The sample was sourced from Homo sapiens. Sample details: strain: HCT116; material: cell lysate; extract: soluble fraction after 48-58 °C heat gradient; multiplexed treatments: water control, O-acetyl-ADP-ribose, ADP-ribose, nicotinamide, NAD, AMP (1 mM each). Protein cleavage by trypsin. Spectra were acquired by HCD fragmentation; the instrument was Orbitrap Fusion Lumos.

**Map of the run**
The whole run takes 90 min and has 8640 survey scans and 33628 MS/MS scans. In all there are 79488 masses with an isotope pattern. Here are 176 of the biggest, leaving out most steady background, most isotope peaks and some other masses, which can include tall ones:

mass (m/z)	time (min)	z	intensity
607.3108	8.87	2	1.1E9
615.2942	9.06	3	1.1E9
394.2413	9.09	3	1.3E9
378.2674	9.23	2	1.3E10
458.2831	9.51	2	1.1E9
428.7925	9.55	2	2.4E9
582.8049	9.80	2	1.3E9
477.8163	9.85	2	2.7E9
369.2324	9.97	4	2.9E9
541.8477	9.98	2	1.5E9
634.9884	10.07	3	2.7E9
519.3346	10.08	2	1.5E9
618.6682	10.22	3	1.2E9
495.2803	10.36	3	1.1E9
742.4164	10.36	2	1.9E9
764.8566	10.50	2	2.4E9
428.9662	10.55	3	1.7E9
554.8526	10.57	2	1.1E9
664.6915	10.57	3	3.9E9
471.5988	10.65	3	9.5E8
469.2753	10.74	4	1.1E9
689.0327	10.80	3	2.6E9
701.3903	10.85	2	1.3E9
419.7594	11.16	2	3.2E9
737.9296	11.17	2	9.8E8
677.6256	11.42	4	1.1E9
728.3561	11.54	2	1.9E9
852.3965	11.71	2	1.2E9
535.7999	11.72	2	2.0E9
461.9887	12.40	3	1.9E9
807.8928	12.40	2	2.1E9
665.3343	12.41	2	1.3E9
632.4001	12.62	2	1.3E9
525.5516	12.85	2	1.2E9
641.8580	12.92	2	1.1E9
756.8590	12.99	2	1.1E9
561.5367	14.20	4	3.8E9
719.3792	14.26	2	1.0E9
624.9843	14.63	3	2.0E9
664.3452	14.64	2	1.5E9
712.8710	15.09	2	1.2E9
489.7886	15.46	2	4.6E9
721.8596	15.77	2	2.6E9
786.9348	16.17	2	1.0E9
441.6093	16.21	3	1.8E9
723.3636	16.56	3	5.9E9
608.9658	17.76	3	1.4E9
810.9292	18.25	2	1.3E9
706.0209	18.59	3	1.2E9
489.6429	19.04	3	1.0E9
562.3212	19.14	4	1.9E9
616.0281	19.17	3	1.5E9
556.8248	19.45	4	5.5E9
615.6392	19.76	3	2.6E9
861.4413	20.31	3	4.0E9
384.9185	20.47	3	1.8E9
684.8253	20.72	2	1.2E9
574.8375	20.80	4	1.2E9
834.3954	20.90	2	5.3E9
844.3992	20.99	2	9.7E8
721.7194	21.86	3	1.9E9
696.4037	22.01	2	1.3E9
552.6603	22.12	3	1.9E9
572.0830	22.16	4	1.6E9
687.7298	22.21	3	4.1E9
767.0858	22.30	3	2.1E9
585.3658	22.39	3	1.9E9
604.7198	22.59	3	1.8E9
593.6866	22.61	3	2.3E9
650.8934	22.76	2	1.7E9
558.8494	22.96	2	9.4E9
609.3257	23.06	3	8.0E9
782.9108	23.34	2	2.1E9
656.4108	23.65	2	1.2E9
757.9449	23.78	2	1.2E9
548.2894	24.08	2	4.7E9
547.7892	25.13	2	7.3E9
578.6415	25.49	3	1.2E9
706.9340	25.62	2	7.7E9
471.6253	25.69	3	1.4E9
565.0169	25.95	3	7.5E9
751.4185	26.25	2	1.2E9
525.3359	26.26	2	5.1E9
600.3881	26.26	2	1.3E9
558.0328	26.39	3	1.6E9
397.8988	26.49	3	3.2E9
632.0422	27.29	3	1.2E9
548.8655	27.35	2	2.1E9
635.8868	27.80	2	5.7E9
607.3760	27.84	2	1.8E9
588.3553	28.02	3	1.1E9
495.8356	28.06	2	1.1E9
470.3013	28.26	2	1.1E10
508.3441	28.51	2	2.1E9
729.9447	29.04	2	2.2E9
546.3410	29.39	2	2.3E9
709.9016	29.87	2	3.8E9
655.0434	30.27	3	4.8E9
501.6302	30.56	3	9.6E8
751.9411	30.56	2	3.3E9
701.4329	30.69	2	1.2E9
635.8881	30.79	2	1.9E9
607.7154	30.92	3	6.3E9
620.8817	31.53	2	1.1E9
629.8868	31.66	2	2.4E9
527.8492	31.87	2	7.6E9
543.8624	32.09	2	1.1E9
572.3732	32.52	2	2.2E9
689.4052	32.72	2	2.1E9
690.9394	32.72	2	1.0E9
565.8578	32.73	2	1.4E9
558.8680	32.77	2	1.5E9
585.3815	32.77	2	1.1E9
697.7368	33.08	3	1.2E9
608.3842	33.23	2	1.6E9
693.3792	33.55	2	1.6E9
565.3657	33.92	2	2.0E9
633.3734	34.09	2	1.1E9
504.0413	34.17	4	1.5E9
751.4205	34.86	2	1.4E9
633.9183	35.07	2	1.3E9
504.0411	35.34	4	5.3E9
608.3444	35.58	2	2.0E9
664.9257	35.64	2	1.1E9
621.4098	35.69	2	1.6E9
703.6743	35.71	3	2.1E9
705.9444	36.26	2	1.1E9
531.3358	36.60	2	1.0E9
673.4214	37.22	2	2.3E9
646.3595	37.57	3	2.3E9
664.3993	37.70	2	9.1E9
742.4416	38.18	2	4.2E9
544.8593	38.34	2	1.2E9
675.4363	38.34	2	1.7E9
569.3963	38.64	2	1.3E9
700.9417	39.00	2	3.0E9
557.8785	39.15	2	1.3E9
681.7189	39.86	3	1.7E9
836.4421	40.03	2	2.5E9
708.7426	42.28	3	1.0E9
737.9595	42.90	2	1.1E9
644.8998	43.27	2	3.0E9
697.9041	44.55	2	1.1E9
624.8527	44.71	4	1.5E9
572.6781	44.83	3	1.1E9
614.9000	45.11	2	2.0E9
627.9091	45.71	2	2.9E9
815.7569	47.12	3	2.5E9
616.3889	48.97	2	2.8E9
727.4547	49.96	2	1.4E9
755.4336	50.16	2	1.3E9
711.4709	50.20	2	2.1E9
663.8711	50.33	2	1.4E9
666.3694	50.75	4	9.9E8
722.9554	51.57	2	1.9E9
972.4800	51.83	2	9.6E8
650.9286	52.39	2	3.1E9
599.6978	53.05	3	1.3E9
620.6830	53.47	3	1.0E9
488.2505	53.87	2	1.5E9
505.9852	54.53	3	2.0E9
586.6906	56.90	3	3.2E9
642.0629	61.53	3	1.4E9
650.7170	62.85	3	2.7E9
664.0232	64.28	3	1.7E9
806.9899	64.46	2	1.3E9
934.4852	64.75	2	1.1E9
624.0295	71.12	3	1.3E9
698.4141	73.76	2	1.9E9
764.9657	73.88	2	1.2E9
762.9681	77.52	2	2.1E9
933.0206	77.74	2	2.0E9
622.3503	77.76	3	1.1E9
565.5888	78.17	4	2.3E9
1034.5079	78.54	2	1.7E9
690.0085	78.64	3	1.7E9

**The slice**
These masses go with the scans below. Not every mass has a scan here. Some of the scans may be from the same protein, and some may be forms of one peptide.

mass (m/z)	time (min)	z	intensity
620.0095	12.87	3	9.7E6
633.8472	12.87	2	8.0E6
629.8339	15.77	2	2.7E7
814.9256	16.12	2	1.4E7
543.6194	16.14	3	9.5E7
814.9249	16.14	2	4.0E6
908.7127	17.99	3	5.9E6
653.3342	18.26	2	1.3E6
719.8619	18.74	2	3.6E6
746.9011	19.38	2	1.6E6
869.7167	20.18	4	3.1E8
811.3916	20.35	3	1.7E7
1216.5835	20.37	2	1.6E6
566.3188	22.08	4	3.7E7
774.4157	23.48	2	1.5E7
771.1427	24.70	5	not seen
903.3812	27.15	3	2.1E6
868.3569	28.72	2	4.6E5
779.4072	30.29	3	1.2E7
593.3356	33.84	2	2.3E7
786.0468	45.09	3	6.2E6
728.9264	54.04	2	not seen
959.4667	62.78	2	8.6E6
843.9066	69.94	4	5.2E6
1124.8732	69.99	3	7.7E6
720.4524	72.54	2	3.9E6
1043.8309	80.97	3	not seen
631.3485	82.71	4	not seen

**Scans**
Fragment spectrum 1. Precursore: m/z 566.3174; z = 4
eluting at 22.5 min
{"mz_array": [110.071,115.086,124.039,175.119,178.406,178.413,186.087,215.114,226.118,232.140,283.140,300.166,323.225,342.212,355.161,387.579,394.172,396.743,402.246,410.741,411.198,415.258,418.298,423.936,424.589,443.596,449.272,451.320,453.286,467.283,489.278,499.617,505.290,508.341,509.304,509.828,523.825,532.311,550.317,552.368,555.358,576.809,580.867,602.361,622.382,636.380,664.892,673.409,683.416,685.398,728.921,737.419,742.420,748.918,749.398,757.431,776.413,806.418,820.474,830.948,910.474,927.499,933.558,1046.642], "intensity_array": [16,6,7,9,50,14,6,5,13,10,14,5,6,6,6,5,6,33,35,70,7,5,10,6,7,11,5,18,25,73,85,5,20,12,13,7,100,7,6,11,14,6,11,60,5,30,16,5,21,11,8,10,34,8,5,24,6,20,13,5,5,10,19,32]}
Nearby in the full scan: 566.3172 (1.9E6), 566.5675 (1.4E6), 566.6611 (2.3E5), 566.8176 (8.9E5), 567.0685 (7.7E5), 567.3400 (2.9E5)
Fragment ions: y(1) (175.119); y(2) (232.140); y(4) (402.246); y(5) (489.278); y(6) (602.361); y(7) (749.398); y(8) (806.418); b(1) (418.298); b(2) (555.358); b(3) (683.416); b(3)++ (342.212); b(4) (820.474); b(4)++ (410.741); b(5) (933.558); b(5)++ (467.283); b(6) (1046.642); b(6)++ (523.825); b(8)++ (636.380); b(8)+++ (424.589); b(9)++ (664.892); b(9)+++ (443.596); b(10)++ (728.921); b(11)++ (757.431); b(11)+++ (505.290); b(12)++ (830.948); y(2)-NH3 (215.114); y(7)-CH4SO (685.398); y(8)-CH4SO (742.420); y(10)-CH4SO (927.499); b(11)-NH3++ (748.918); prec-CH4SO++++ (550.317); internal QG (186.087); internal PQ (226.118); internal PQG (283.140); internal PQGQ (411.198); immonium H (110.071)
Peptide: (tmtpro)-IHQHILPQGQGM(ox)LSGIGR (confidence 0.99)
Protein: Nuclear pore complex protein Nup133 (NUP133, Q8WUM0)

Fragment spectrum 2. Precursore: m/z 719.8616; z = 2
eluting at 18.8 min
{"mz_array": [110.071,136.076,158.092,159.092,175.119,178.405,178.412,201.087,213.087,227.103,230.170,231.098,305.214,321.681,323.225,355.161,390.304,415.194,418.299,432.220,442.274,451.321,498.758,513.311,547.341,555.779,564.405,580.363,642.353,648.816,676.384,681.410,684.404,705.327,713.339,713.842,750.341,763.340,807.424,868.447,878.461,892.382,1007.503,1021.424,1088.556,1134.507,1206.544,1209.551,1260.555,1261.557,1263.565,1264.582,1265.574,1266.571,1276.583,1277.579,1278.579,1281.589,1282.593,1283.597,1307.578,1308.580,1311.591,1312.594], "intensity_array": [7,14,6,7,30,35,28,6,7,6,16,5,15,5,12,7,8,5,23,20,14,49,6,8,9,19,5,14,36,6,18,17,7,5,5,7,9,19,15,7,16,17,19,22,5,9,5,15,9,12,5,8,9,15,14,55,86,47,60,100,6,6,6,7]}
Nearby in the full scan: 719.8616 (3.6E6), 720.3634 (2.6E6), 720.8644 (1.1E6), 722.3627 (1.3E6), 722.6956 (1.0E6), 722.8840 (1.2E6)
Fragment ions: y(1) (175.119); y(3) (432.220); y(6) (763.340); y(7) (892.382); y(8) (1021.424); b(1) (418.299); b(2) (547.341); b(3) (676.384); b(4) (807.424); b(5) (878.461); b(6) (1007.503); y(1)-NH3 (158.092); y(3)-NH3 (415.194); a(1) (390.304); cleaved tag (305.214)
Peptide: (tmtpro)-IEEMAEQER (confidence 0.99)
Protein: Nuclear pore complex protein Nup133 (NUP133, Q8WUM0)

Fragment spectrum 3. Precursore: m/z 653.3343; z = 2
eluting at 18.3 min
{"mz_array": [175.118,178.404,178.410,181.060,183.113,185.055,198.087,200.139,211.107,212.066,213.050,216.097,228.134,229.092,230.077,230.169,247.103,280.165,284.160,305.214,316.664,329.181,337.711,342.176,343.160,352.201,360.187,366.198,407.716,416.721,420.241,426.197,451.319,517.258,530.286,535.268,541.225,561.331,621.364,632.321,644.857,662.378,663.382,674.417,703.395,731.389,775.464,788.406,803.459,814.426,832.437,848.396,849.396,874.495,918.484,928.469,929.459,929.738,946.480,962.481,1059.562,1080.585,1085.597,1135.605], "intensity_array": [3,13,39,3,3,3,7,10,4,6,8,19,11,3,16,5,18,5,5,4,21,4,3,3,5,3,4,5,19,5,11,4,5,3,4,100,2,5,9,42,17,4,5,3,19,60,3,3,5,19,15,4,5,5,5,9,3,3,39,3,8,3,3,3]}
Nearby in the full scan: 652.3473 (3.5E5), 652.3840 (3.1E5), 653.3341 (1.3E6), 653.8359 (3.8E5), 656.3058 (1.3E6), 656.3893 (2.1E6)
Fragment ions: y(2) (247.103); y(3) (360.187); b(1) (420.241); b(2) (535.268); b(3) (632.321); b(4) (731.389); b(5) (832.437); b(6) (946.480); b(7) (1059.562); y(2)-H2O (229.092); y(2)-NH3 (230.077); y(3)-H2O (342.176); y(3)-NH3 (343.160); b(2)-H2O (517.258); b(5)-H2O (814.426); b(6)-H2O (928.469); b(6)-NH3 (929.459); a(4) (703.395); a(6) (918.484); internal TN-H2O (198.087); internal NL-CO (200.139); internal TN (216.097); internal NL (228.134); internal TNL (329.181); cleaved tag (305.214)
Peptide: (tmtpro)-DDPVTNLNN (confidence 0.99)
Protein: Alpha-actinin-4 (ACTN4, O43707)

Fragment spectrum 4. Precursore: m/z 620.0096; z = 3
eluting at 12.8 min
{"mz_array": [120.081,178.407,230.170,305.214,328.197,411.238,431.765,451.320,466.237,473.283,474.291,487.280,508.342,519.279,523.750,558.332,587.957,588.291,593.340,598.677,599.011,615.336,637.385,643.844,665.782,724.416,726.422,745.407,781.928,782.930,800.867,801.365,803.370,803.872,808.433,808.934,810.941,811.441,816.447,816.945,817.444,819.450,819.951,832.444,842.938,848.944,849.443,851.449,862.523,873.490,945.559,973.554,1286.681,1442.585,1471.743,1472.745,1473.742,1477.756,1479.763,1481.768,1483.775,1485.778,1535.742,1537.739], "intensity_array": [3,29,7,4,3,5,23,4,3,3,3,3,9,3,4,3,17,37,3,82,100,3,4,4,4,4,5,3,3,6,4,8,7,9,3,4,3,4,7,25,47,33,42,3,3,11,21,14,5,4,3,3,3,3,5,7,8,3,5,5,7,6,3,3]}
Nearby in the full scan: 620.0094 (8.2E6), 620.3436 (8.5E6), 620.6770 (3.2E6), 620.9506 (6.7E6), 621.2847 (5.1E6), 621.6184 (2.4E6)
Fragment ions: y(1) (451.320); y(2) (508.342); y(3) (637.385); y(4) (724.416); y(5)++ (411.238); b(6)++ (519.279); b(2)-NH3 (558.332); b(3)-NH3++ (328.197); b(4)-NH3 (726.422); b(5)-NH3 (873.490); b(6)-CH4SO (973.554); b(9)-CH4SO (1286.681); prec-CH4SO+++ (598.677); immonium F (120.081); cleaved tag (305.214); prec-CH4SO+++ M+1 (599.011)
Peptide: (tmtpro)-NRPAFM(ox)PSEGK(tmtpro) (confidence 0.85)
Protein: Alpha-actinin-4 (ACTN4, O43707) (or a close relative)

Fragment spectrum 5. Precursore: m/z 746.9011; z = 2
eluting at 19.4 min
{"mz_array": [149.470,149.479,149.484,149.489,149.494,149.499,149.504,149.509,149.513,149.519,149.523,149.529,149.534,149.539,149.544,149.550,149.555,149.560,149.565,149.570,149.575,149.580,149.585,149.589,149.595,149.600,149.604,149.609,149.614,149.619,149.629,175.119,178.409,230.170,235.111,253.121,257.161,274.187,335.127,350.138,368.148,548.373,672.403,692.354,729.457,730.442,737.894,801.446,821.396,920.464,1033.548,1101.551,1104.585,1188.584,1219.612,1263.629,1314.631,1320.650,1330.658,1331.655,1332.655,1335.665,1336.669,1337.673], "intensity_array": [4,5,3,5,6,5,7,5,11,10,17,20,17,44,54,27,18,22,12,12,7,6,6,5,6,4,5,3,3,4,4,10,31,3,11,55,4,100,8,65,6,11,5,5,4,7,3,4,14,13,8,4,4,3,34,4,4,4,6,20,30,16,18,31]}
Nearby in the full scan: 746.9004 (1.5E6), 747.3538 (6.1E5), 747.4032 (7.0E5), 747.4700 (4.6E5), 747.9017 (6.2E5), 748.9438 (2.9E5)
Fragment ions: y(1) (175.119); y(2) (274.187); y(6) (672.403); y(7) (801.446); y(10) (1101.551); b(4) (692.354); b(5) (821.396); b(6) (920.464); b(7) (1033.548); b(8) (1104.585); b(9) (1219.612); y(2)-NH3 (257.161); prec-H2O++ (737.894)
Peptide: (tmtpro)-SGNEEVLADVR (confidence 0.99)
Protein: Glutamine-dependent NAD(+) synthetase (NADSYN1, Q6IA69)

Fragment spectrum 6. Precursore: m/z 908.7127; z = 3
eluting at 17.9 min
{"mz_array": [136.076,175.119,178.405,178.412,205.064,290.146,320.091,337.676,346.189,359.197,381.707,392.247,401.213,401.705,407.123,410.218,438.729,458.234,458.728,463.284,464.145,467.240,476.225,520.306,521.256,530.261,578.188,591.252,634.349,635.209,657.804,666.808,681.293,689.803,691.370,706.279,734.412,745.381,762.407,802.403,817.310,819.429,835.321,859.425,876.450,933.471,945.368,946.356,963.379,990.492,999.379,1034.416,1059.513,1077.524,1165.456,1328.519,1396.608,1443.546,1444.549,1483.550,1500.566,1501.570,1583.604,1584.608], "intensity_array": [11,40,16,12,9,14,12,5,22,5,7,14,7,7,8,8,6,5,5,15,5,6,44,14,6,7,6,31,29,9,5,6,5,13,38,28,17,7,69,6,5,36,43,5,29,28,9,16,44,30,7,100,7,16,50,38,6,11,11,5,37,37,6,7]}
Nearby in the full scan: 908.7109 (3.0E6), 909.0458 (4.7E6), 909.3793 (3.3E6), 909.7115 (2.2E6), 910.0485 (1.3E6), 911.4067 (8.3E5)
Fragment ions: y(1) (175.119); y(2) (290.146); y(3) (476.225); y(4) (591.252); y(5) (706.279); y(6) (835.321); y(7) (963.379); y(8) (1034.416); y(9) (1165.456); y(10) (1328.519); y(11) (1443.546); y(12) (1500.566); b(1) (392.247); b(2) (463.284); b(3) (520.306); b(4) (634.349); b(5) (691.370); b(6) (762.407); b(7) (819.429); b(8) (876.450); b(9) (933.471); b(10) (990.492); b(11) (1077.524); b(14) (1396.608); y(6)-H2O (817.310); y(7)-H2O (945.368); y(7)-NH3 (946.356); y(12)-NH3 (1483.550); y(13)-CH4SO (1583.604); b(6)-NH3 (745.381); b(7)-NH3 (802.403); b(8)-NH3 (859.425); b(11)-H2O (1059.513); a(6) (734.412); internal M(ox)G (205.064); internal M(ox)GD (320.091); internal SM(ox)GD (407.123); immonium Y (136.076); y(11) M+1 (1444.549); y(12) M+1 (1501.570); y(13)-CH4SO M+1 (1584.608)
Peptide: (tmtpro)-SAGNGAGGGGSM(ox)GDYMAQEDDWDR (confidence 0.99)
Protein: Alpha-actinin-4 (ACTN4, O43707)

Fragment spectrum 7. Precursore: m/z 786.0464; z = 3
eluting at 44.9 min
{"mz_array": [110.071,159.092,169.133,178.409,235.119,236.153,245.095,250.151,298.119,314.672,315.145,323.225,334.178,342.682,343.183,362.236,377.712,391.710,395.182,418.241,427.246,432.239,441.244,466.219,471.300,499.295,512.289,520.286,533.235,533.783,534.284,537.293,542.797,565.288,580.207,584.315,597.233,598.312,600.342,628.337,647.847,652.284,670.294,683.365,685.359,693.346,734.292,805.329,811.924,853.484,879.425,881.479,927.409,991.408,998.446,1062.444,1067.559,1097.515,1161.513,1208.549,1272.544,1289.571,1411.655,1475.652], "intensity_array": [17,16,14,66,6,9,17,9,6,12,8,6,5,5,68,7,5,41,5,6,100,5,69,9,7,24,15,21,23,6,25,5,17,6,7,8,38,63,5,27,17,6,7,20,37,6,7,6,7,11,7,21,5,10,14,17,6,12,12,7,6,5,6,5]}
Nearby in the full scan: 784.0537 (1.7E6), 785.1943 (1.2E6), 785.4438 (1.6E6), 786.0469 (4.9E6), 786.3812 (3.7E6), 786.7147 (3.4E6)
Fragment ions: y(5) (597.233); y(6) (734.292); y(7) (805.329); y(8) (991.408); y(9) (1062.444); y(10) (1161.513); y(11) (1289.571); y(12) (1475.652); b(1) (362.236); b(2) (499.295); b(2)++ (250.151); b(3) (628.337); b(3)++ (314.672); b(4) (685.359); b(4)++ (343.183); b(5)++ (391.710); b(6) (881.479); b(6)++ (441.244); b(7) (1067.559); b(7)++ (534.284); b(8)++ (598.312); b(9)++ (647.847); b(10)++ (683.365); b(12)++ (811.924); y(5)-CH4SO (533.235); y(5)-NH3 (580.207); y(6)-CH4SO (670.294); y(8)-CH4SO (927.409); y(9)-CH4SO (998.446); y(10)-CH4SO (1097.515); y(11)-NH3 (1272.544); y(12)-CH4SO (1411.655); b(4)-H2O++ (334.178); b(6)-H2O++ (432.239); a(2) (471.300); a(3) (600.342); a(6) (853.484); internal HP (235.119); internal PM(ox) (245.095); internal WQ (315.145); internal WAH (395.182); internal AWAH (466.219); immonium H (110.071); immonium W (159.092)
Peptide: (tmtpro)-GHEGPVWQVAWAHPM(ox)YGN (confidence 0.98)
Protein: Protein SEC13 homolog (SEC13, P55735)

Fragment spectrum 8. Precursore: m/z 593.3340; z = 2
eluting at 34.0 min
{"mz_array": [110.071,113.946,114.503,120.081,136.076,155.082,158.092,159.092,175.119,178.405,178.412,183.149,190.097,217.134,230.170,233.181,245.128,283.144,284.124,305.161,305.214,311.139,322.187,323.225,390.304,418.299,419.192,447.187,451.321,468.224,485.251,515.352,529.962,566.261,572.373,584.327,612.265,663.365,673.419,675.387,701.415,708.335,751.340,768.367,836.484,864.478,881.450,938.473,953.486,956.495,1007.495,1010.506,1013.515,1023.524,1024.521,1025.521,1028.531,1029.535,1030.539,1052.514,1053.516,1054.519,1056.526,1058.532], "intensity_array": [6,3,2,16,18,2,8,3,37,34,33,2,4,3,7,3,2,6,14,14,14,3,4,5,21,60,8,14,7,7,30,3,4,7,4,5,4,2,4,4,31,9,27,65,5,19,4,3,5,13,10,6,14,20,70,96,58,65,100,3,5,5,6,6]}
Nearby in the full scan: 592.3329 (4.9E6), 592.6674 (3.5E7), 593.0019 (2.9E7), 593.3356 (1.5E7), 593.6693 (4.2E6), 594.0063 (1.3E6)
Fragment ions: y(1) (175.119); y(2) (322.187); y(3) (485.251); y(6) (768.367); b(1) (418.299); b(2) (515.352); b(3) (572.373); b(4) (701.415); b(5) (864.478); y(1)-NH3 (158.092); y(2)-NH3 (305.161); y(3)-NH3 (468.224); y(6)-NH3 (751.340); a(1) (390.304); a(4) (673.419); a(5) (836.484); prec-H2O++ (584.327); internal PGE (284.124); internal PGEY (447.187); immonium F (120.081); immonium Y (136.076); cleaved tag (305.214)
Peptide: (tmtpro)-LPGEYFR (confidence 0.99)
Protein: Sulfotransferase 2B1 (SULT2B1, O00204)

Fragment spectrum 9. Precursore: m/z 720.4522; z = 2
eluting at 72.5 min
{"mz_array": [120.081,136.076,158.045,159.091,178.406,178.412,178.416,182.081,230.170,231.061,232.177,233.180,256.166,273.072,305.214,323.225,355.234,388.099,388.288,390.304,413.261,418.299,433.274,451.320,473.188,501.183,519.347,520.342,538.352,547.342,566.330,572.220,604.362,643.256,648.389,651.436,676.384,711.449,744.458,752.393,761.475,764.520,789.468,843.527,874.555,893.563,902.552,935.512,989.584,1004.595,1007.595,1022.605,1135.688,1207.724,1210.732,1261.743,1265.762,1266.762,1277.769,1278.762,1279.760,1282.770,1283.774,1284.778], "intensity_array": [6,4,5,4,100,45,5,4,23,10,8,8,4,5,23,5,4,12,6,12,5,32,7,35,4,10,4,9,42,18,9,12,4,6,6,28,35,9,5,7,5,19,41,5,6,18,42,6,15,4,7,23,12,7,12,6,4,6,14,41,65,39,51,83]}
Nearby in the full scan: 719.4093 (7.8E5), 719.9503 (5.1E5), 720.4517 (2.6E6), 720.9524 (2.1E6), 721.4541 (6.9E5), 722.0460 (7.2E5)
Fragment ions: y(1) (451.320); y(2) (538.352); y(3) (651.436); y(4) (764.520); y(5) (893.563); y(6) (1022.605); b(1) (418.299); b(2) (547.342); b(3) (676.384); b(4) (789.468); b(5) (902.552); b(6) (989.584); y(2)-H2O (520.342); y(6)-H2O (1004.595); a(1) (390.304); a(2) (519.347); a(3) (648.389); a(4) (761.475); a(5) (874.555); prec-H2O++ (711.449); cleaved tag (305.214)
Peptide: (tmtpro)-LEELLSK(tmtpro) (confidence 0.99)
Protein: Cysteine-rich secretory protein LCCL domain-containing 2 (CRISPLD2, Q9H0B8) (or a close relative)

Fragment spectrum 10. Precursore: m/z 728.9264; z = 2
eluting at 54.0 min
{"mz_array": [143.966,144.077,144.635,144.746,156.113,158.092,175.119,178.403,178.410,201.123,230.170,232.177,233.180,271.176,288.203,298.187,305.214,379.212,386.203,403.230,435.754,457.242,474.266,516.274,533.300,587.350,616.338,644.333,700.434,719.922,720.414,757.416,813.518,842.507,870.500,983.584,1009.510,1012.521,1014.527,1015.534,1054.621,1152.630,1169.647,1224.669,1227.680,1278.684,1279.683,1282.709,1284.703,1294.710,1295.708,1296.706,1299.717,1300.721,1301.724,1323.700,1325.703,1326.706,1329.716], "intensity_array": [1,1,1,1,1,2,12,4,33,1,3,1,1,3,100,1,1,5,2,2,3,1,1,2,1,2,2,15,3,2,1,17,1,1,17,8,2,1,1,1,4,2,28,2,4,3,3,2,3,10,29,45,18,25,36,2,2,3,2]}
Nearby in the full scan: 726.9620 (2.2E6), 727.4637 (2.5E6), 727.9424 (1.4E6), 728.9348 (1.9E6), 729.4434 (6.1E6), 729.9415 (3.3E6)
Fragment ions: y(1) (175.119); y(2) (288.203); y(3) (403.230); y(4) (474.266); y(5) (587.350); y(6) (700.434); y(7) (813.518); b(3) (533.300); b(4) (644.333); b(5) (757.416); b(6) (870.500); b(7) (983.584); b(8) (1054.621); b(9) (1169.647); y(1)-NH3 (158.092); y(2)-NH3 (271.176); y(3)-NH3 (386.203); y(4)-NH3 (457.242); b(3)-NH3 (516.274); b(9)-NH3 (1152.630); a(4) (616.338); a(6) (842.507); prec-H2O++ (719.922); prec-NH3++ (720.414); cleaved tag (305.214)
Peptide: (tmtpro)-NGGQ(-nh3)ILIADLR (confidence 0.40) / (tmtpro)-N(-nh3)GGQILIADLR (confidence 0.30)
The site of the modification is ambiguous.
Protein: Protein SEC13 homolog (SEC13, P55735), if the peptide is right

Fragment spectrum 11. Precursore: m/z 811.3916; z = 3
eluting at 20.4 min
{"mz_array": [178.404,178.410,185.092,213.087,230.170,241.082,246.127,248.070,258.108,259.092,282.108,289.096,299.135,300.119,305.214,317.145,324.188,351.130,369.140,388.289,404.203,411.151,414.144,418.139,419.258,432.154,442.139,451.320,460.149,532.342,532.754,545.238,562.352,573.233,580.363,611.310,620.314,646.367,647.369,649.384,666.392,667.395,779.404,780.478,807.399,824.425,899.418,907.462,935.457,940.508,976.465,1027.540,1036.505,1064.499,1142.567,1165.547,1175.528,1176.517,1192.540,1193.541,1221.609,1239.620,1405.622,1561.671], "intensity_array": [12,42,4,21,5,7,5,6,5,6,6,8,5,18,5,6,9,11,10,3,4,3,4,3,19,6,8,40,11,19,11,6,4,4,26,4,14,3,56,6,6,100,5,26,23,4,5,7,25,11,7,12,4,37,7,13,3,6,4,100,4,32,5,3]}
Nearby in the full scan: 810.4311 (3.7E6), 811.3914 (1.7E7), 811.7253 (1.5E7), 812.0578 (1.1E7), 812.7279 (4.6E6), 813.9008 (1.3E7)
Fragment ions: y(1) (451.320); y(2) (580.363); y(3) (667.395); y(4) (780.478); y(5) (940.508); y(6) (1027.540); y(7) (1142.567); y(8) (1239.620); y(8)++ (620.314); b(1) (419.258); b(2) (532.342); b(3) (647.369); b(4) (807.399); b(5) (935.457); b(6) (1064.499); b(7) (1193.541); b(9) (1405.622); y(2)-H2O (562.352); y(3)-H2O (649.384); y(8)-H2O (1221.609); y(8)-H2O++ (611.310); b(7)-H2O (1175.528); b(7)-NH3 (1176.517); a(4) (779.404); a(5) (907.462); a(6) (1036.505); a(7) (1165.547); internal PD-CO (185.092); internal PD (213.087); internal EE-H2O (241.082); internal SC(cam) (248.070); internal QE (258.108); internal EE (259.092); internal PDS-H2O (282.108); internal C(cam)Q (289.096); internal PDS (300.119); internal C(cam)QE (418.139); internal PDSC(cam) (460.149); internal PDSC(cam)I (573.233); cleaved tag (305.214)
Peptide: (tmtpro)-NLDC(cam)QEEPDSC(cam)ISEK(tmtpro) (confidence 0.99)
Protein: Alpha-galactosidase A (GLA, P06280)

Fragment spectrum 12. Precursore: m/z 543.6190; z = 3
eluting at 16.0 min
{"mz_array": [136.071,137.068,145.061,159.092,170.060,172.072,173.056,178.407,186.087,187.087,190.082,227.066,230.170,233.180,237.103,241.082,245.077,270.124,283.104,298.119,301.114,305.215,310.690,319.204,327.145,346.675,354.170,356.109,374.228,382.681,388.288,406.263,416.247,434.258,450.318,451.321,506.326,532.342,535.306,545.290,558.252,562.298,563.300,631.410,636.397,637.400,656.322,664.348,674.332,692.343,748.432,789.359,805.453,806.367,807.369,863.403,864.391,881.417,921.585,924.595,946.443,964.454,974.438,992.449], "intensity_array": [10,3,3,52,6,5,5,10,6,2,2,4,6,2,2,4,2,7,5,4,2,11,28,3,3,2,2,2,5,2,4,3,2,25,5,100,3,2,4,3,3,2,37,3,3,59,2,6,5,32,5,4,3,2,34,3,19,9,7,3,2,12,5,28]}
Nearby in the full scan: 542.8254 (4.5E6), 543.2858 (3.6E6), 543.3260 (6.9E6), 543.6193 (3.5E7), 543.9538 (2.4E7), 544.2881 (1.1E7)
Fragment ions: y(1) (451.321); y(2) (637.400); y(2)++ (319.204); b(1) (434.258); b(2) (563.300); b(3) (692.343); b(4) (807.369); b(5) (864.391); b(6) (992.449); y(2)-NH3++ (310.690); y(3)-NH3 (748.432); y(4)-NH3 (805.453); b(2)-H2O (545.290); b(3)-H2O (674.332); b(4)-H2O (789.359); b(6)-H2O (974.438); a(1) (406.263); a(2) (535.306); a(3) (664.348); a(6) (964.454); internal DG-CO (145.061); internal DG (173.056); internal GQ (186.087); internal ED-H2O (227.066); internal ED (245.077); internal DGQ (301.114); immonium W (159.092); cleaved tag (305.215)
Peptide: (tmtpro)-EEEDGQWK(tmtpro) (confidence 0.99)
Protein: Protein SEC13 homolog (SEC13, P55735)

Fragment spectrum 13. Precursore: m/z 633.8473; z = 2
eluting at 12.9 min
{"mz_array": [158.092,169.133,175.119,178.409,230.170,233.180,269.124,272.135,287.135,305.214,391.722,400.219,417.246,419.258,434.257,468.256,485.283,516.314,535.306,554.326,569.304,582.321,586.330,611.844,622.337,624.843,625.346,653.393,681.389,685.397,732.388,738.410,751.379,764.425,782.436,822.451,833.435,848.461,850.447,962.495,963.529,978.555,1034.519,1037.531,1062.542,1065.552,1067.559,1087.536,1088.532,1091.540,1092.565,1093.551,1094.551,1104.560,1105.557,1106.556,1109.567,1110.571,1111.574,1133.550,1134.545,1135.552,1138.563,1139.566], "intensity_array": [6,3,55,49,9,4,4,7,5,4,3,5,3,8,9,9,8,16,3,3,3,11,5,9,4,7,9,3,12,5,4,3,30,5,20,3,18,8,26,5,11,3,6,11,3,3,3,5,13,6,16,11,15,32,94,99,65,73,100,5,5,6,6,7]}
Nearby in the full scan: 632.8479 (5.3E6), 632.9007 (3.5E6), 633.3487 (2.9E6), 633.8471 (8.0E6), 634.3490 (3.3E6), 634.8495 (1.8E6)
Fragment ions: y(1) (175.119); y(3) (417.246); y(4) (516.314); y(6) (732.388); y(7) (833.435); b(1) (434.257); b(2) (535.306); b(3) (622.337); b(4) (751.379); b(5) (850.447); b(6) (963.529); b(7) (1092.565); y(1)-NH3 (158.092); y(2)-NH3 (287.135); y(3)-NH3 (400.219); a(5) (822.451); prec-H2O++ (624.843); cleaved tag (305.214); prec-H2O++ M+1 (625.346)
Peptide: (tmtpro)-ETSEVLER (confidence 0.99)
Protein: Phosphatase and actin regulator 4 (PHACTR4, Q8IZ21)
Another precursor seems to contribute: (tmtpro)-NYVTPVNR [z=2] - y(4) (485.283); b(2) (582.321); y(5) (586.330); b(3) (681.389); y(6) (685.397); b(4) (782.436); y(7) (848.461); b(6) (978.555)

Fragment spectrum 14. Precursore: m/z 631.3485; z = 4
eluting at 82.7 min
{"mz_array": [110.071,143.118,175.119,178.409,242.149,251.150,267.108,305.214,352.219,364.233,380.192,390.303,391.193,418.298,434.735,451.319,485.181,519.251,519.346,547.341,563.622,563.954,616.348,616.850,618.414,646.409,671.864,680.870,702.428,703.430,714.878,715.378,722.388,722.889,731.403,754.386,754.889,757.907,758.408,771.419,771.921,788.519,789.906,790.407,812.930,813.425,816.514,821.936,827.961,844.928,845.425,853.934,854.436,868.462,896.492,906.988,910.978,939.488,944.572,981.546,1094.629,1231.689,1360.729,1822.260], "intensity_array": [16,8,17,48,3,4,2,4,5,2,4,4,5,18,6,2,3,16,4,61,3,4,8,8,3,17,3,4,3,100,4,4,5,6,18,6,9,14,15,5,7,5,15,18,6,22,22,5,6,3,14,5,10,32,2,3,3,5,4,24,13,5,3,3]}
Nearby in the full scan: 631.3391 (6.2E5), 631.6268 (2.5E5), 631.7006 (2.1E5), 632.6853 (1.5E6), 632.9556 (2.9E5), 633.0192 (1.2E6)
Fragment ions: y(1) (175.119); y(3) (391.193); y(4) (519.251); y(6) (731.403); y(7) (868.462); y(7)++ (434.735); y(8) (981.546); y(9) (1094.629); y(10) (1231.689); y(10)++ (616.348); y(11) (1360.729); y(11)++ (680.870); y(12)++ (754.386); y(13)++ (789.906); y(14)++ (853.934); b(1) (418.298); b(2) (547.341); b(3) (646.409); b(4) (703.430); b(5) (816.514); b(6) (944.572); b(10)++ (714.878); b(11)++ (771.419); b(12)++ (827.961); b(13)++ (896.492); y(11)-H2O++ (671.864); y(12)-CH4SO++ (722.388); y(13)-CH4SO++ (757.907); y(14)-CH4SO++ (821.936); y(14)-H2O++ (844.928); y(14)-NH3++ (845.425); a(1) (390.303); a(2) (519.346); a(3) (618.414); a(5) (788.519); internal IQ (242.149); internal HL (251.150); internal EH (267.108); internal HLI (364.233); internal EHL (380.192); internal AM(ox)EH (485.181); immonium H (110.071); cleaved tag (305.214); y(10)++ M+1 (616.850); b(10)++ M+1 (715.378); y(12)-CH4SO++ M+1 (722.889); y(12)++ M+1 (754.889); y(13)-CH4SO++ M+1 (758.408); b(11)++ M+1 (771.921); y(13)++ M+1 (790.407); y(14)++ M+1 (854.436)
Peptide: (tmtpro)-LEVGIQAM(ox)EHLIHVLQTDR (confidence 0.99)
Protein: General vesicular transport factor p115 (USO1, O60763)

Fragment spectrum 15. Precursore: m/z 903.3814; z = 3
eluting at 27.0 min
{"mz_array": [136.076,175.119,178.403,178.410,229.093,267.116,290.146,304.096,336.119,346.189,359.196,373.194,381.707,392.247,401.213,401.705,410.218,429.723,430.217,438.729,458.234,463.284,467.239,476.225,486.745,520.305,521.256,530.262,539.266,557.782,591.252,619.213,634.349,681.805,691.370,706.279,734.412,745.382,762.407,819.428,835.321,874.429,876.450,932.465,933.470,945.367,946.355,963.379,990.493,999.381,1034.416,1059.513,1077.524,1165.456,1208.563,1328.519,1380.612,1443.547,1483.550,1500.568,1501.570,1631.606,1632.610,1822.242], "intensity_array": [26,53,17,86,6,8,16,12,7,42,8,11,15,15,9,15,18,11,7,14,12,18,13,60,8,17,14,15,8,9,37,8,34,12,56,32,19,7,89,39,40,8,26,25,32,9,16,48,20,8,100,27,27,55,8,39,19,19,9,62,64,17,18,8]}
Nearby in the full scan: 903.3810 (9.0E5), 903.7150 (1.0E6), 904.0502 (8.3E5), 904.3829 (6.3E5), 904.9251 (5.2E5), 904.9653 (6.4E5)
Compared with scan 6, this peptide measures about 15.99 Da lighter. The peaks in common include scan 6's y(5), y(6), y(7), y(8), y(9), y(10), y(11) and y(12). Shifted by that mass: that scan's b(14) to 1380.612.
Fragment ions: y(1) (175.119); y(2) (290.146); y(3) (476.225); y(4) (591.252); y(5) (706.279); y(6) (835.321); y(7) (963.379); y(8) (1034.416); y(9) (1165.456); y(10) (1328.519); y(11) (1443.547); y(12) (1500.568); y(13) (1631.606); b(1) (392.247); b(2) (463.284); b(3) (520.305); b(4) (634.349); b(5) (691.370); b(6) (762.407); b(7) (819.428); b(8) (876.450); b(9) (933.470); b(10) (990.493); b(11) (1077.524); b(12) (1208.563); b(14) (1380.612); y(7)-NH3 (946.355); y(12)-NH3 (1483.550); b(6)-NH3 (745.382); b(11)-H2O (1059.513); a(6) (734.412); internal GNG (229.093); internal MGD (304.096); internal GDY (336.119); immonium Y (136.076); y(12) M+1 (1501.570); y(13) M+1 (1632.610)
Peptide: (tmtpro)-SAGNGAGGGGSMGDYMAQEDDWDR (confidence 0.99)
Protein: Alpha-actinin-4 (ACTN4, O43707)

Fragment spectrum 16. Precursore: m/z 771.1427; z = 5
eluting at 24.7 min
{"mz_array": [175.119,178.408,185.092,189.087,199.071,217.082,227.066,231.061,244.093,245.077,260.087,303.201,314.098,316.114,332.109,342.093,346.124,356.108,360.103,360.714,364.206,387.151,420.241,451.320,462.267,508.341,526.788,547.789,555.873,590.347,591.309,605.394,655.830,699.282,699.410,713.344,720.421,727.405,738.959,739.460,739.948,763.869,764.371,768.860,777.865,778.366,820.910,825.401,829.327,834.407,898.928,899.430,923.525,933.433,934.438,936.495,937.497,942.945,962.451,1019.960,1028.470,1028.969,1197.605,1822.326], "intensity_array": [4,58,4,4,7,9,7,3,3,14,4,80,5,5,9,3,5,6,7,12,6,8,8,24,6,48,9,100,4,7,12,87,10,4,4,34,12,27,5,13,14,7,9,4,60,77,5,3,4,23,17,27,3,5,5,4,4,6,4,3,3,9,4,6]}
Fragment ions: y(1) (451.320); y(2) (508.341); y(3) (605.394); y(3)++ (303.201); y(4) (720.421); y(4)++ (360.714); y(6) (936.495); b(1) (420.241); b(3) (590.347); b(4) (727.405); b(4)++ (364.206); b(6) (923.525); b(6)++ (462.267); b(7)++ (526.788); b(8)++ (591.309); b(9)++ (655.830); b(10)++ (713.344); b(11)++ (777.865); b(12)++ (834.407); b(13)++ (898.928); b(16)++ (1028.470); b(11)-H2O++ (768.860); b(12)-H2O++ (825.401); b(14)-H2O++ (933.433); a(4) (699.410); internal ES-CO (189.087); internal ES-H2O (199.071); internal ES (217.082); internal ED-H2O (227.066); internal DD (231.061); internal DQ (244.093); internal ED (245.077); internal SGD (260.087); internal DES-H2O (314.098); internal DES (332.109); internal DED-H2O (342.093); internal ESE (346.124); internal DED (360.103); internal PVEEED (699.282); b(11)++ M+1 (778.366); b(13)++ M+1 (899.430); y(6) M+1 (937.497)
Peptide: (tmtpro)-DLGHPVEEEDELESGDQEDEDDESEDPGK(tmtpro) (confidence 0.99)
Protein: General vesicular transport factor p115 (USO1, O60763)

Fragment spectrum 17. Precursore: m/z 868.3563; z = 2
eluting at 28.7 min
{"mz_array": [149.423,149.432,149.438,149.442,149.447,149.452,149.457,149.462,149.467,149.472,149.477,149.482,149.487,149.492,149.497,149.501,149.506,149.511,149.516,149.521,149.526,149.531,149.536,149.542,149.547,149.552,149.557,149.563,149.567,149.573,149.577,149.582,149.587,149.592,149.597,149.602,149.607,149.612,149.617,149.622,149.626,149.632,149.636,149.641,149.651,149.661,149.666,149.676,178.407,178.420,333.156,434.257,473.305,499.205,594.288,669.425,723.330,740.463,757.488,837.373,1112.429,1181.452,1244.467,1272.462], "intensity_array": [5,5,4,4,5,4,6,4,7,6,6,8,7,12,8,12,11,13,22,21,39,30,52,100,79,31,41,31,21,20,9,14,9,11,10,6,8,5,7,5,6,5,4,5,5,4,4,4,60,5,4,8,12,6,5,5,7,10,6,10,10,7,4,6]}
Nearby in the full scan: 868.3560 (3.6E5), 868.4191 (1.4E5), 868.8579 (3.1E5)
Fragment ions: b(1) (434.257); b(2) (594.288); b(3) (723.330); b(4) (837.373); b(6) (1112.429); b(7) (1272.462); y(3)-H2O (333.156); a(7) (1244.467)
Peptide: (tmtpro)-EC(cam)ENC(cam)DC(cam)LQGF (confidence 0.75)
Protein: Tubulin beta-3 chain (TUBB3, Q13509), if the peptide is right

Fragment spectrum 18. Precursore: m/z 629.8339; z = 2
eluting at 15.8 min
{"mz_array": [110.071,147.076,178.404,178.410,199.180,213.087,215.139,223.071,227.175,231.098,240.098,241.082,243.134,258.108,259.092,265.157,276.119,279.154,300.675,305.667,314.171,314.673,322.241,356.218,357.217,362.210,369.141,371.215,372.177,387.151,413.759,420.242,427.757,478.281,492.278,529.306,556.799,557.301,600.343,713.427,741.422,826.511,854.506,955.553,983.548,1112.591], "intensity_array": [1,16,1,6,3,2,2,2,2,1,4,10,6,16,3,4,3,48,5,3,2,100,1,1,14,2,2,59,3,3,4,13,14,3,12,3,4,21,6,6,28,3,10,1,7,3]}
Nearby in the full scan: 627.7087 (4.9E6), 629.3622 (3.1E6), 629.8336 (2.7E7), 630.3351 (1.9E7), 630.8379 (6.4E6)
Fragment ions: y(1) (147.076); y(2) (276.119); b(1) (420.242); b(2) (557.301); b(4) (741.422); b(4)++ (371.215); b(5) (854.506); b(5)++ (427.757); b(6) (983.548); b(6)++ (492.278); b(7) (1112.591); b(7)++ (556.799); y(2)-H2O (258.108); y(2)-NH3 (259.092); y(3)-H2O (387.151); b(4)-H2O++ (362.210); a(2) (529.306); a(3) (600.343); a(4) (713.427); a(5) (826.511); a(6) (955.553); internal LL-CO (199.180); internal LE-CO (215.139); internal LL (227.175); internal LE (243.134); internal LLE (356.218); internal LEE (372.177); immonium H (110.071)
Peptide: (tmtpro)-DHALLEEQ (confidence 0.99)
Protein: Alpha-actinin-4 (ACTN4, O43707)

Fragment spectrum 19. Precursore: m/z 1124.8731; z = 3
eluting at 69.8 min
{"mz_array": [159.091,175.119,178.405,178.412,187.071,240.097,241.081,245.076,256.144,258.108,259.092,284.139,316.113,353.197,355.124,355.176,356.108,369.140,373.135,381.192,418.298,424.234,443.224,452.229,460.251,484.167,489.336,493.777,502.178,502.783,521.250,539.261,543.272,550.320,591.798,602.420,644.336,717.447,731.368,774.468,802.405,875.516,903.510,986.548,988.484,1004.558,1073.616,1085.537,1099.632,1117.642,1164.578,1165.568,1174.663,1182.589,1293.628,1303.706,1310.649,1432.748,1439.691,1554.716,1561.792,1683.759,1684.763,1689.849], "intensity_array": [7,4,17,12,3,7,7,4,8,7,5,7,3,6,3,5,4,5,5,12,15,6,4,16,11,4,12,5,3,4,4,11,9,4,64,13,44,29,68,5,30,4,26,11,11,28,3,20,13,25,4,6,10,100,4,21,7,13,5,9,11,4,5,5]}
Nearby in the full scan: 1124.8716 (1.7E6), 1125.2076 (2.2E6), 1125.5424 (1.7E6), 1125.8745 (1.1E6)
Fragment ions: y(1) (175.119); y(4) (460.251); y(6) (644.336); y(7) (731.368); y(8) (802.405); y(9) (988.484); y(10) (1085.537); y(10)++ (543.272); y(11) (1182.589); y(11)++ (591.798); y(12) (1310.649); y(13) (1439.691); y(14) (1554.716); y(15) (1683.759); b(1) (418.298); b(2) (489.336); b(3) (602.420); b(4) (717.447); b(5) (774.468); b(6) (903.510); b(7) (1004.558); b(8) (1117.642); b(9) (1174.663); b(10) (1303.706); b(11) (1432.748); b(12) (1561.792); b(13) (1689.849); y(4)-NH3 (443.224); y(11)-H2O (1164.578); y(11)-NH3 (1165.568); y(12)-NH3 (1293.628); b(7)-H2O (986.548); b(8)-H2O (1099.632); a(6) (875.516); internal GE (187.071); internal EQ-H2O (240.097); internal EE-H2O (241.081); internal ED (245.076); internal PW-CO (256.144); internal EQ (258.108); internal EE (259.092); internal PW (284.139); internal GEE (316.113); internal QED-H2O (355.124); internal PWA (355.176); internal QED (373.135); internal PPW (381.192); internal PPWA (452.229); internal EQED (502.178); internal PPWAS (539.261); immonium W (159.091); y(15) M+1 (1684.763)
Peptide: (tmtpro)-LALDGETLGEEEQEDEQPPWASPSPTSR (confidence 0.99)
Protein: Protein scribble homolog (SCRIB, Q14160)

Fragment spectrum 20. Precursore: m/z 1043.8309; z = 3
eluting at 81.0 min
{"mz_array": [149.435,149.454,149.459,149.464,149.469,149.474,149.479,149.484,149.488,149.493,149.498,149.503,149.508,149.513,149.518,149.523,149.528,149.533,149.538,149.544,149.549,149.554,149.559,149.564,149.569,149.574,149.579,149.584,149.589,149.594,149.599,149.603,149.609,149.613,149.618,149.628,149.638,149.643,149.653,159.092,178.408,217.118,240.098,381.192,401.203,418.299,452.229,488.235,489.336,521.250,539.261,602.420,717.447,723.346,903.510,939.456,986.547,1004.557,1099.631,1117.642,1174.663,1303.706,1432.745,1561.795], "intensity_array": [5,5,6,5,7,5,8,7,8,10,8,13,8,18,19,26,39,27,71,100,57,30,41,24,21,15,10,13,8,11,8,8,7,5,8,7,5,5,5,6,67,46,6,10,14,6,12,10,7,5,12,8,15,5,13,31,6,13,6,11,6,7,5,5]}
Against scan 19, the neutral mass is about 243.13 Da lighter. Recurring here: that scan's b(4), b(6), b(7), b(8), b(9), b(10), b(11) and b(12). Shifted by that mass: that scan's y(4) to 217.118 (y(2) here), y(6) to 401.203 (y(4) here), y(7) to 488.235 (y(5) here), y(11) to 939.456 (y(9) here).
Fragment ions: y(2) (217.118); y(4) (401.203); y(5) (488.235); y(9) (939.456); b(1) (418.299); b(2) (489.336); b(3) (602.420); b(4) (717.447); b(6) (903.510); b(7) (1004.557); b(8) (1117.642); b(9) (1174.663); b(10) (1303.706); b(11) (1432.745); b(12) (1561.795); b(7)-H2O (986.547); b(8)-H2O (1099.631); internal PPW (381.192); internal PPWA (452.229); internal PPWAS (539.261); immonium W (159.092)
Peptide: (tmtpro)-LALDGETLGEEEQEDEQPPWASPSPT (confidence 0.99)
Protein: Protein scribble homolog (SCRIB, Q14160)

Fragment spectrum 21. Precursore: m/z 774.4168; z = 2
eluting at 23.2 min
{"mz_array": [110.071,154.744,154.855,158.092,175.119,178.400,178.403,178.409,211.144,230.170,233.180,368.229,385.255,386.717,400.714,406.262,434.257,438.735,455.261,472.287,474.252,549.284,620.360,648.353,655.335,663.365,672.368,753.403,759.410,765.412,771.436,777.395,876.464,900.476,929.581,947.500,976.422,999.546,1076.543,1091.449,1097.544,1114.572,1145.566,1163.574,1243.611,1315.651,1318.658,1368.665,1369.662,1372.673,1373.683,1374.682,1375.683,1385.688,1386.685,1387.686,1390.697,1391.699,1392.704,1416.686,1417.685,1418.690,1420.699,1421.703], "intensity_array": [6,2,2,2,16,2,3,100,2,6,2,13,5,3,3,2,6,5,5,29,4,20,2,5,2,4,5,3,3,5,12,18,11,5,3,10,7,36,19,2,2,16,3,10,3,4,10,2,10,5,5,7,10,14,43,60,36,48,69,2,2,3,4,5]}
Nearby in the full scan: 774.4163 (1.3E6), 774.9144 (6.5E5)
Fragment ions: y(1) (175.119); y(3) (385.255); y(4) (472.287); y(6) (672.368); y(7) (771.436); y(8) (900.476); y(9) (999.546); y(10) (1114.572); b(1) (434.257); b(2) (549.284); b(3) (648.353); b(4) (777.395); b(5) (876.464); b(6) (947.500); b(7) (1076.543); b(8) (1163.574); y(1)-NH3 (158.092); y(3)-NH3 (368.229); y(4)-NH3 (455.261); y(6)-NH3 (655.335); y(10)-NH3 (1097.544); b(8)-H2O (1145.566); a(1) (406.262); a(3) (620.360); prec-H2O++ (765.412)
Peptide: (tmtpro)-EDVEVAESPLR (confidence 0.99)
Protein: Nuclear pore complex protein Nup88 (NUP88, Q99567)

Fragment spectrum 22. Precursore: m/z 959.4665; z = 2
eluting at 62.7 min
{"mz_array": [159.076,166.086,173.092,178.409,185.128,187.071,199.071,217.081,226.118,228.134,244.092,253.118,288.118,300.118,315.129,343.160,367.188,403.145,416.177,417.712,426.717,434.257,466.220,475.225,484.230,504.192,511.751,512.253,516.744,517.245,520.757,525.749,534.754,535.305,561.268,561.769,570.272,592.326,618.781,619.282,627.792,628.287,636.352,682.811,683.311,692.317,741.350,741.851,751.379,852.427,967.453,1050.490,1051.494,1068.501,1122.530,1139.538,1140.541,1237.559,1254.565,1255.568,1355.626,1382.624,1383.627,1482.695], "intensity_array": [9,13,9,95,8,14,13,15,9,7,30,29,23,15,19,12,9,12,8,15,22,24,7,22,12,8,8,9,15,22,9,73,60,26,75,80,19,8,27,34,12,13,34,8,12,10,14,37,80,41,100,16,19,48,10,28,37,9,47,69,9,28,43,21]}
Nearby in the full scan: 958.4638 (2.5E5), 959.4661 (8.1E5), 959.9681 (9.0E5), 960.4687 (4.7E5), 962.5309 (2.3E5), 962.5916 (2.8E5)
Fragment ions: y(1) (166.086); y(2) (253.118); y(13) (1383.627); b(1) (434.257); b(2) (535.305); b(3) (636.352); b(4) (751.379); b(5) (852.427); b(6) (967.453); b(7) (1068.501); b(8) (1139.538); b(9) (1254.565); b(10) (1382.624); b(7)-H2O (1050.490); internal DTA (288.118); internal ADQ (315.129); internal DQV (343.160); internal DTAD (403.145); internal TADQ (416.177); b(7)-H2O M+1 (1051.494); b(8) M+1 (1140.541); b(9) M+1 (1255.568)
Peptide: (tmtpro)-ETTDTDTADQVIASF (confidence 0.99)
Protein: Alpha-actinin-4 (ACTN4, O43707)

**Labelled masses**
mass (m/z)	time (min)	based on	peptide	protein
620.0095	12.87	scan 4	(tmtpro)-NRPAFM(ox)PSEGK(tmtpro)	ACTN4 (or a close relative)
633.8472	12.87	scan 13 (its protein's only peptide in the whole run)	(tmtpro)-ETSEVLER	PHACTR4 (rests on one peptide)
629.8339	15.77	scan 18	(tmtpro)-DHALLEEQ	ACTN4
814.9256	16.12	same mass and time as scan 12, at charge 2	(tmtpro)-EEEDGQWK(tmtpro)	SEC13
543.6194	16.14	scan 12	(tmtpro)-EEEDGQWK(tmtpro)	SEC13
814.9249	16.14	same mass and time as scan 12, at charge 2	(tmtpro)-EEEDGQWK(tmtpro)	SEC13
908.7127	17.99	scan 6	(tmtpro)-SAGNGAGGGGSM(ox)GDYMAQEDDWDR	ACTN4
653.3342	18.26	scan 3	(tmtpro)-DDPVTNLNN	ACTN4
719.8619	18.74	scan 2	(tmtpro)-IEEMAEQER	NUP133
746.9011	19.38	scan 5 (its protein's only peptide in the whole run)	(tmtpro)-SGNEEVLADVR	NADSYN1 (rests on one peptide)
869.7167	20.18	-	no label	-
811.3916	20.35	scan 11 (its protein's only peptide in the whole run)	(tmtpro)-NLDC(cam)QEEPDSC(cam)ISEK(tmtpro)	GLA (rests on one peptide)
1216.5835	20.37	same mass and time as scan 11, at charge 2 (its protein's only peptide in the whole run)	(tmtpro)-NLDC(cam)QEEPDSC(cam)ISEK(tmtpro)	GLA (rests on one peptide)
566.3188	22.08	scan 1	(tmtpro)-IHQHILPQGQGM(ox)LSGIGR	NUP133
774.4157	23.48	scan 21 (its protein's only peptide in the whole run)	(tmtpro)-EDVEVAESPLR	NUP88 (rests on one peptide)
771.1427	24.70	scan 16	(tmtpro)-DLGHPVEEEDELESGDQEDEDDESEDPGK(tmtpro)	USO1
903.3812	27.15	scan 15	(tmtpro)-SAGNGAGGGGSMGDYMAQEDDWDR	ACTN4
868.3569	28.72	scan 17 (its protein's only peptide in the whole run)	(tmtpro)-EC(cam)ENC(cam)DC(cam)LQGF (uncertain)	TUBB3, if the peptide is right (rests on one peptide)
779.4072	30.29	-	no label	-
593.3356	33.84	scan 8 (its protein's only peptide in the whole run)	(tmtpro)-LPGEYFR	SULT2B1 (rests on one peptide)
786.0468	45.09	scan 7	(tmtpro)-GHEGPVWQVAWAHPM(ox)YGN	SEC13
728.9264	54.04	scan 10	(tmtpro)-NGGQ(-nh3)ILIADLR (only a guess)	SEC13, if the peptide is right
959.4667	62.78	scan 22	(tmtpro)-ETTDTDTADQVIASF	ACTN4
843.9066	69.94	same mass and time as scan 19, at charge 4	(tmtpro)-LALDGETLGEEEQEDEQPPWASPSPTSR	SCRIB
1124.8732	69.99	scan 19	(tmtpro)-LALDGETLGEEEQEDEQPPWASPSPTSR	SCRIB
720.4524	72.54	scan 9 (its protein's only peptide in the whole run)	(tmtpro)-LEELLSK(tmtpro)	CRISPLD2 (or a close relative) (rests on one peptide)
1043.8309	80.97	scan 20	(tmtpro)-LALDGETLGEEEQEDEQPPWASPSPT	SCRIB
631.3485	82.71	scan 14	(tmtpro)-LEVGIQAM(ox)EHLIHVLQTDR	USO1

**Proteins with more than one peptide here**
- Scans 1 and 2: 2 peptides of Nuclear pore complex protein Nup133 (NUP133, Q8WUM0). These scans cover residues 240-257 and 992-1000 of its 1156 residues.
- Scans 3, 4, 6, 15, 18 and 22: 5 peptides of Alpha-actinin-4 (ACTN4, O43707). These scans cover residues 17-40, 218-226, 368-378, 634-641 and 838-852 of its 911 residues. 1 of the peptides could also come from a close relative.
- Scans 7 and 12: 2 peptides of Protein SEC13 homolog (SEC13, P55735). These scans cover residues 55-72 and 196-203 of its 322 residues. Scan 10 may belong here too.
- Scans 14 and 16: 2 peptides of General vesicular transport factor p115 (USO1, O60763). These scans cover residues 55-73 and 929-957 of its 962 residues.
- Scans 19 and 20: 2 peptides of Protein scribble homolog (SCRIB, Q14160). These scans cover residues 1416-1443 of its 1655 residues.